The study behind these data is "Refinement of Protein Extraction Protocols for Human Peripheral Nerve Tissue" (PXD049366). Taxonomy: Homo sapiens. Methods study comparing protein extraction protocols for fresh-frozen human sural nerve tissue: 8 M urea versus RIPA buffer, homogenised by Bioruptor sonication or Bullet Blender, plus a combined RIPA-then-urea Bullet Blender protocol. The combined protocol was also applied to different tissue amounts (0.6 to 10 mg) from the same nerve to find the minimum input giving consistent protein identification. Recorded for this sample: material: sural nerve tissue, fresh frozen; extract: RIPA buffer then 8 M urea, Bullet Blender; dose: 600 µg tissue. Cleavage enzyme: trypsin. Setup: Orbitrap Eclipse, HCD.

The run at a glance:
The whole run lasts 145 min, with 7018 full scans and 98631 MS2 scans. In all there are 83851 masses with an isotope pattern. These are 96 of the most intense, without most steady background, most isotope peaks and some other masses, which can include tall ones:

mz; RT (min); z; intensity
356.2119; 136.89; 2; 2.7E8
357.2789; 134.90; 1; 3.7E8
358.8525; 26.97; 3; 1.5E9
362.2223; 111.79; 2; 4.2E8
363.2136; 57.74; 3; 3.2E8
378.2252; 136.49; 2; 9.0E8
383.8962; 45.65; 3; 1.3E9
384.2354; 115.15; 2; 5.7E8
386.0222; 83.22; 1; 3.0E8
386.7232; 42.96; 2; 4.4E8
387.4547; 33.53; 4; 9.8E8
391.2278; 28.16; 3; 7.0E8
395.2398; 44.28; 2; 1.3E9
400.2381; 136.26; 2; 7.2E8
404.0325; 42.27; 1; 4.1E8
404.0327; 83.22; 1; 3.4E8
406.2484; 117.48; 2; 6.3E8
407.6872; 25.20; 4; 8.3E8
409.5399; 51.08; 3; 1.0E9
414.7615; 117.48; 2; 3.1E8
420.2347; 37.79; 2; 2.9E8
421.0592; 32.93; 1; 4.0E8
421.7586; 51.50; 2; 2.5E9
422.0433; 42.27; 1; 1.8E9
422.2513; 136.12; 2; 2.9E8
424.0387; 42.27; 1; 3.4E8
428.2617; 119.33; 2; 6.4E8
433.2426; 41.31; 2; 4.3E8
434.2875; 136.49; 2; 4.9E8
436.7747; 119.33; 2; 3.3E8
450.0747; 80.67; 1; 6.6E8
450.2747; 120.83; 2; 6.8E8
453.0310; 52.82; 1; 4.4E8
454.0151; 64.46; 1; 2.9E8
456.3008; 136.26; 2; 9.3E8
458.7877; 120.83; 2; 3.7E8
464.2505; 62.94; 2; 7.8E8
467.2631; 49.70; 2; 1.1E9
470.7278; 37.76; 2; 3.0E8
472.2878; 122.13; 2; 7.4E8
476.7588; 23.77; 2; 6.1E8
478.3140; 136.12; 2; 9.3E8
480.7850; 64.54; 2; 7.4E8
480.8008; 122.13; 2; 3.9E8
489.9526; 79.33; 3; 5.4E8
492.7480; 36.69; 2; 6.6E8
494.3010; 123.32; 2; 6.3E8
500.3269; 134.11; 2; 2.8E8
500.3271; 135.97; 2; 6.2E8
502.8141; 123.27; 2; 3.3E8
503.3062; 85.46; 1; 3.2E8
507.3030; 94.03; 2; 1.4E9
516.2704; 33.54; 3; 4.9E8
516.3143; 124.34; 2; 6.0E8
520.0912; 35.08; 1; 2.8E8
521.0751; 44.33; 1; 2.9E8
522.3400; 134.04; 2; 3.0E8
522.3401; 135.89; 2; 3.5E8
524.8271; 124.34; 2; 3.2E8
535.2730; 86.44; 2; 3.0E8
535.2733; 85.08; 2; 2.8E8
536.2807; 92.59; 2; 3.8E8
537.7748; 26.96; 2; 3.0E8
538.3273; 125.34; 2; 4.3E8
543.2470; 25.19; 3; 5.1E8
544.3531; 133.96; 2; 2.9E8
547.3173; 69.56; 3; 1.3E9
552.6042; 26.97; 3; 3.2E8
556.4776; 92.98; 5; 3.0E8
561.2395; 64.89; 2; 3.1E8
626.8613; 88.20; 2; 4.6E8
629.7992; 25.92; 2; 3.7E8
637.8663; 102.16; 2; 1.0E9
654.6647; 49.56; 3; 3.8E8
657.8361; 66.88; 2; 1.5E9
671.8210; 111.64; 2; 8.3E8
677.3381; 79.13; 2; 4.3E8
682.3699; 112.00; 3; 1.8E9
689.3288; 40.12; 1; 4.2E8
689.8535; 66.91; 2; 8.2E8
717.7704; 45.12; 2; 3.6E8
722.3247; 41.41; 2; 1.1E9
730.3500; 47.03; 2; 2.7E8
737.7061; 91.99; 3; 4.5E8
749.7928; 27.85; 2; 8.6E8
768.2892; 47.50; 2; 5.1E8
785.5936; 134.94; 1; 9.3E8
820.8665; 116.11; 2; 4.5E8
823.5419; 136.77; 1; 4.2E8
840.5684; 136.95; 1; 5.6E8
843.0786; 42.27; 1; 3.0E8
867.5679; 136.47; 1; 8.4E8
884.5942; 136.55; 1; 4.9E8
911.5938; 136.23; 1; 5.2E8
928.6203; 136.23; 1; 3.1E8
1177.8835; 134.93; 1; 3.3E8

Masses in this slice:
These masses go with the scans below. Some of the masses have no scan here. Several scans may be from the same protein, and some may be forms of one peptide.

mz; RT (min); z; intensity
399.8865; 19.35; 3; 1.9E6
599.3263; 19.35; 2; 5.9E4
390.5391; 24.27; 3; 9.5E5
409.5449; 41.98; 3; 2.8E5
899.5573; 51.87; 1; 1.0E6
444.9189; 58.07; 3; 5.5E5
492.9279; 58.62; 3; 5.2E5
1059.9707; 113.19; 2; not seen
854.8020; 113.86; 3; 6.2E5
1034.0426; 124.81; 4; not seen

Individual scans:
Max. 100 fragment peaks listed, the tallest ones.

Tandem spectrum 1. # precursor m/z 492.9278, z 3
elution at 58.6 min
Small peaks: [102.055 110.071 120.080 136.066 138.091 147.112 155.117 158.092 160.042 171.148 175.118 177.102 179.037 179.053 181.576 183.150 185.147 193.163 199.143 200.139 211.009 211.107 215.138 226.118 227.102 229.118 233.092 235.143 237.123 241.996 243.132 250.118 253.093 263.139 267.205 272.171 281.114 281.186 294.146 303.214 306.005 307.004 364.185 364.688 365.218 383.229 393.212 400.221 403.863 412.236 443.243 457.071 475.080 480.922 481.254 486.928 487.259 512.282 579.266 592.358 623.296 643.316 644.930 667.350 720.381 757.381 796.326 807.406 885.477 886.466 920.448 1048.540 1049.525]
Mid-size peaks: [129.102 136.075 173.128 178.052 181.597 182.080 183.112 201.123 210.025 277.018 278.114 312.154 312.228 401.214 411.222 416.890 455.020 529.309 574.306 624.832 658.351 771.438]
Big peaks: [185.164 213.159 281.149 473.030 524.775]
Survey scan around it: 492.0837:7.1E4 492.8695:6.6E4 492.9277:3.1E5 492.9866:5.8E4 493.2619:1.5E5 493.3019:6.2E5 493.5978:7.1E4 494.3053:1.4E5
Peptide candidates:
#1 EVTVYNLEPERK | confident
Source protein: Tenascin-X (TNXB, P22105)
Peak identities: 102.055 -> a1+; 129.102 -> y1-H2O+; 136.075 -> Y immonium; 147.112 -> y1+; 201.123 -> a2+; 211.107 -> b2-H2O+; 229.118 -> b2+; 303.214 -> y2+; 312.154 -> b3-H2O+; 364.185 -> int. TVY; 411.222 -> b4-H2O+; 416.890 -> y10+++; 443.243 -> y7++; 486.928 -> p-H2O+++; 487.259 -> p-H2O+++ isotope; 512.282 -> y4-NH3+; 524.775 -> y8++; 529.309 -> y4+; 574.306 -> y9++; 624.832 -> y10++; 658.351 -> y5+; 771.438 -> y6+; 885.477 -> y7+; 1048.540 -> y8+

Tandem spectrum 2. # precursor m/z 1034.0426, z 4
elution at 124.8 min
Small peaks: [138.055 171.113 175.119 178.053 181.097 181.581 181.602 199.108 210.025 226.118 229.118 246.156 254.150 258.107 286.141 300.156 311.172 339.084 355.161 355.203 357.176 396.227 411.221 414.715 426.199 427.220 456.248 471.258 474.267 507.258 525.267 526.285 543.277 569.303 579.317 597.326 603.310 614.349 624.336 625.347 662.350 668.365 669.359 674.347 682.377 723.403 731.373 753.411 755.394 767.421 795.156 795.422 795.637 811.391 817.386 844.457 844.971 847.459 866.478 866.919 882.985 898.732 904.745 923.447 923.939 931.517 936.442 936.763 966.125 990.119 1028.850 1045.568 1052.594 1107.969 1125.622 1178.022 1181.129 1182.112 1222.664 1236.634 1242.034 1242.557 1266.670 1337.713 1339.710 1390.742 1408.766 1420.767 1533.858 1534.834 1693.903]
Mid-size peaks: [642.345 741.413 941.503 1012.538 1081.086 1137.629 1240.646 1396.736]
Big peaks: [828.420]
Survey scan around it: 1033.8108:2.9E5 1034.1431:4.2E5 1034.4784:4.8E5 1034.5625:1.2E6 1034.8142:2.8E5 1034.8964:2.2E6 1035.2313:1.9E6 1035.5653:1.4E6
Peptide candidates:
#1 VEQIEAGTPGRLRVVAQSTNSEEIIEGEYNTVMLAIGR picked at isotope +3 | possible
Source protein: Thioredoxin reductase 1, cytoplasmic (TXNRD1, Q16881), if the peptide is right
Peak identities: 175.119 -> y1+; 229.118 -> b2+; 258.107 -> int. EAG; 300.156 -> int. IEG; 357.176 -> b3+; 569.303 -> y10++; 662.350 -> y12++; 811.391 -> b8-NH3+; 828.420 -> b8+; 1045.568 -> b20-NH3++; 1137.629 -> y10+; 1266.670 -> y11+; 1339.710 -> b25++; 1390.742 -> b13-NH3+; 1693.903 -> y31-NH3++

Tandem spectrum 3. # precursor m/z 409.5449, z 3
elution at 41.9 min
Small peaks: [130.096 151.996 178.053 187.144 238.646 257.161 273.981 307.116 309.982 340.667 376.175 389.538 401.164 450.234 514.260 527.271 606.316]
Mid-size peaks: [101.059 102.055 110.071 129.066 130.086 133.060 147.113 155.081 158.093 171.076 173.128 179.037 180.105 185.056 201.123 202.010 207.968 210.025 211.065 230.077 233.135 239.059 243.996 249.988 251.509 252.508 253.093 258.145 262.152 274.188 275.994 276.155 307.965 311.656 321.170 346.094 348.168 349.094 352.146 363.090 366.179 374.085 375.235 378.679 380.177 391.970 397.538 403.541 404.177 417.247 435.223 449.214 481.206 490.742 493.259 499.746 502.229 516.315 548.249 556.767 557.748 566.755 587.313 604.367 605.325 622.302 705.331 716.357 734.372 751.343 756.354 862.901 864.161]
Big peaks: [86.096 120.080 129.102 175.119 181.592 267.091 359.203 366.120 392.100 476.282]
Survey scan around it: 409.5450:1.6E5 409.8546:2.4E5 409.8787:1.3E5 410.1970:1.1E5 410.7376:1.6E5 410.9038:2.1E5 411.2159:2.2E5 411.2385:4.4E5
Peptide candidates: unassigned

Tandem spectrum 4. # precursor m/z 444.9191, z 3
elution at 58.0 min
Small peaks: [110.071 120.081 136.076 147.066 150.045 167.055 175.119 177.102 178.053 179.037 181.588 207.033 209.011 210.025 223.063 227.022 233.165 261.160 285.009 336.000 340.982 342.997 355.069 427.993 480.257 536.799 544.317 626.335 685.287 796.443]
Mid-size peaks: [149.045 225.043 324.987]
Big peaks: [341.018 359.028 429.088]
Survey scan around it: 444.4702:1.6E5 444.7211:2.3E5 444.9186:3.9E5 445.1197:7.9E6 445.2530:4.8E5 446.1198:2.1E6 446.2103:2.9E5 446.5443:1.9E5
Peptide candidates:
#1 FLLYGLHEGKR | probable
Source protein: Tenascin-X (TNXB, P22105) (or a close relative)
Peak identities: 110.071 -> H immonium; 120.081 -> F immonium; 136.076 -> Y immonium; 175.119 -> y1+; 233.165 -> a2+; 261.160 -> b2+; 480.257 -> y8++; 536.799 -> y9++; 626.335 -> y5+; 796.443 -> y7+

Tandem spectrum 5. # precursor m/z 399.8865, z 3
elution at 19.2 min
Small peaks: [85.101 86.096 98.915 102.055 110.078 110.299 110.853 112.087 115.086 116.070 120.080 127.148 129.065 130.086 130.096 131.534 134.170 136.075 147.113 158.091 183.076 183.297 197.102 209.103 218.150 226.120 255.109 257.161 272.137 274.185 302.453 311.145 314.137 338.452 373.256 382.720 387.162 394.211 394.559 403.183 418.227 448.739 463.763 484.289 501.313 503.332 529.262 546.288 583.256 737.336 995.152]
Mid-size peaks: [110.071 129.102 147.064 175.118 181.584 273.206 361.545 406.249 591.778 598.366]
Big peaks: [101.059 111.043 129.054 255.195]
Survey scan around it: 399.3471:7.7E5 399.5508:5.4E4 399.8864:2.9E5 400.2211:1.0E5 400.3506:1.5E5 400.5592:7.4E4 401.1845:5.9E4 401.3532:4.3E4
Peptide candidates:
#1 DRDGRPQVVR | confident
Source protein: Tenascin-X (TNXB, P22105)
Peak identities: 112.087 -> R-NH3 immonium; 158.091 -> y1-NH3+; 175.118 -> y1+; 255.109 -> b2-NH3+; 257.161 -> y2-NH3+; 272.137 -> b2+; 274.185 -> y2+; 361.545 -> y9+++; 373.256 -> y3+; 387.162 -> b3+; 394.211 -> p-NH3+++; 406.249 -> y7++; 463.763 -> y8++; 484.289 -> y4-NH3+; 501.313 -> y4+; 583.256 -> b5-NH3+; 598.366 -> y5+

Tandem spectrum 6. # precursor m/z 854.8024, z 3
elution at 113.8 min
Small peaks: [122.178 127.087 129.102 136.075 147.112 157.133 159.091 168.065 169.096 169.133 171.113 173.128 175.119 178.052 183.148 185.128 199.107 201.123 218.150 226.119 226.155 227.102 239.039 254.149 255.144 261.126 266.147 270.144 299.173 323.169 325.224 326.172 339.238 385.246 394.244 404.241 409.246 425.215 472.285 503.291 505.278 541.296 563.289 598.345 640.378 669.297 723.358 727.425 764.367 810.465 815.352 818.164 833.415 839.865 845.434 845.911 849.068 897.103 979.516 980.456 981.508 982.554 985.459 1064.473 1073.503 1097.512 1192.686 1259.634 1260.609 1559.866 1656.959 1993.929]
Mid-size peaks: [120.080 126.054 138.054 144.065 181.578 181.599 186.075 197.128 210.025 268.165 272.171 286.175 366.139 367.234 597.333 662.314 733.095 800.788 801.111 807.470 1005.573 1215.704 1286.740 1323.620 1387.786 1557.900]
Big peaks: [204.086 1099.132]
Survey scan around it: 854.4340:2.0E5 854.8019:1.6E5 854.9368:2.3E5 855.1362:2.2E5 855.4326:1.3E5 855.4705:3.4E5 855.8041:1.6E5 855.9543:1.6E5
Peptide candidates:
#1 VGPVSTVGITAPLPTPLPVEPR plus O-linked sugar of composition HexNAc1Hex1 (+365.132 Da), site not determined | probable
Source protein: Tenascin-X (TNXB, P22105)
Peak identities: 129.102 -> a2+; 138.054 -> HexNAc fragment; 144.065 -> HexNAc fragment; 168.065 -> HexNAc-2H2O; 169.096 -> int. AP; 169.133 -> int. PV-CO; 171.113 -> int. GI; 173.128 -> int. TV-CO; 175.119 -> y1+; 186.075 -> HexNAc-H2O; 197.128 -> int. PV; 199.107 -> int. PT; 201.123 -> int. TV; 204.086 -> HexNAc; 226.155 -> a3+; 227.102 -> int. EP; 254.149 -> b3+; 255.144 -> y2-NH3+; 268.165 -> int. ITA-H2O; 270.144 -> int. TAP; 272.171 -> y2+; 286.175 -> int. ITA; 299.173 -> y5++; 326.172 -> int. PVE; 366.139 -> HexHexNAc; 404.241 -> y7++; 409.246 -> int. PLPT; 503.291 -> y9++; 541.296 -> b6+; 597.333 -> y5+; 733.095 -> Y0+++; 800.788 -> Y1+++; 807.470 -> y7+; 810.465 -> b9+; 982.554 -> b11+; 1005.573 -> y9+; 1099.132 -> Y0++; 1192.686 -> b13+; 1215.704 -> y11+; 1286.740 -> y12+; 1387.786 -> y13+; 1557.900 -> y15+; 1656.959 -> y16+

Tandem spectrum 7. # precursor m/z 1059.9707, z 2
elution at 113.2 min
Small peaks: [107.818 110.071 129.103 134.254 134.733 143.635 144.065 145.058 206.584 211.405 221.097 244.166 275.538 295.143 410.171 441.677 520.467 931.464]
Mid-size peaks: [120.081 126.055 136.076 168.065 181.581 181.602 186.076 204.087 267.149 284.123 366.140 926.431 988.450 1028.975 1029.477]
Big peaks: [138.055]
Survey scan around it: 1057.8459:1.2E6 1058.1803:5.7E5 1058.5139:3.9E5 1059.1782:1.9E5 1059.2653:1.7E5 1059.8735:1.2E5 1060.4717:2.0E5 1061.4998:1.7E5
Peptide candidates: no reliable match

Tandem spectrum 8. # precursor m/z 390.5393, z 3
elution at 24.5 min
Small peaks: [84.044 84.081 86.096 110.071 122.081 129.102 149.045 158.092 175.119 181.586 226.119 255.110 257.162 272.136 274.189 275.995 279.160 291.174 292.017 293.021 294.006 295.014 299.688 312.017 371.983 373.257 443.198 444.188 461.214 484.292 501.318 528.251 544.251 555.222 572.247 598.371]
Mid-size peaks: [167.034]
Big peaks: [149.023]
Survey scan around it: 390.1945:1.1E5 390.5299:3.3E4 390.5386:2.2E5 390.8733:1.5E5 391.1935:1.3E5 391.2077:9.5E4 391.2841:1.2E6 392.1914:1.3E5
Peptide candidates:
#1 DRDGQPQVVR | confident
Source protein: Tenascin-X (TNXB, P22105)
Peak identities: 84.044 -> Q-NH3 immonium; 158.092 -> y1-NH3+; 175.119 -> y1+; 255.110 -> b2-NH3+; 257.162 -> y2-NH3+; 272.136 -> b2+; 274.189 -> y2+; 291.174 -> y5-NH3++; 299.688 -> y5++; 373.257 -> y3+; 444.188 -> b4+; 484.292 -> y4-NH3+; 501.318 -> y4+; 544.251 -> a5+; 555.222 -> b5-NH3+; 572.247 -> b5+; 598.371 -> y5+

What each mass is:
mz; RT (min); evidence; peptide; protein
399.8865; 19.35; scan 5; DRDGRPQVVR; TNXB
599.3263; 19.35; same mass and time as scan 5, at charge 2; DRDGRPQVVR; TNXB
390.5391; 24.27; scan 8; DRDGQPQVVR; TNXB
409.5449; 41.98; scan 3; unassigned; -
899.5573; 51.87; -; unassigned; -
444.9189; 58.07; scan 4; FLLYGLHEGKR; TNXB (or a close relative)
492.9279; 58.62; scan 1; EVTVYNLEPERK; TNXB
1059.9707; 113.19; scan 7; unassigned; -
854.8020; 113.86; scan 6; VGPVSTVGITAPLPTPLPVEPR plus O-linked sugar of composition HexNAc1Hex1 (+365.132 Da), site not determined; TNXB
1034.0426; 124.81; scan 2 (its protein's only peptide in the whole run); VEQIEAGTPGRLRVVAQSTNSEEIIEGEYNTVMLAIGR picked at isotope +3 (uncertain); TXNRD1, if the peptide is right (rests on one peptide)

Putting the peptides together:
- Scans 1, 4, 5, 6 and 8: 5 peptides of Tenascin-X (TNXB, P22105). These scans cover residues 1526-1537, 2131-2140, 3202-3211, 3243-3264 and 3622-3632 of its 4244 residues. 1 of the peptides could also come from a close relative.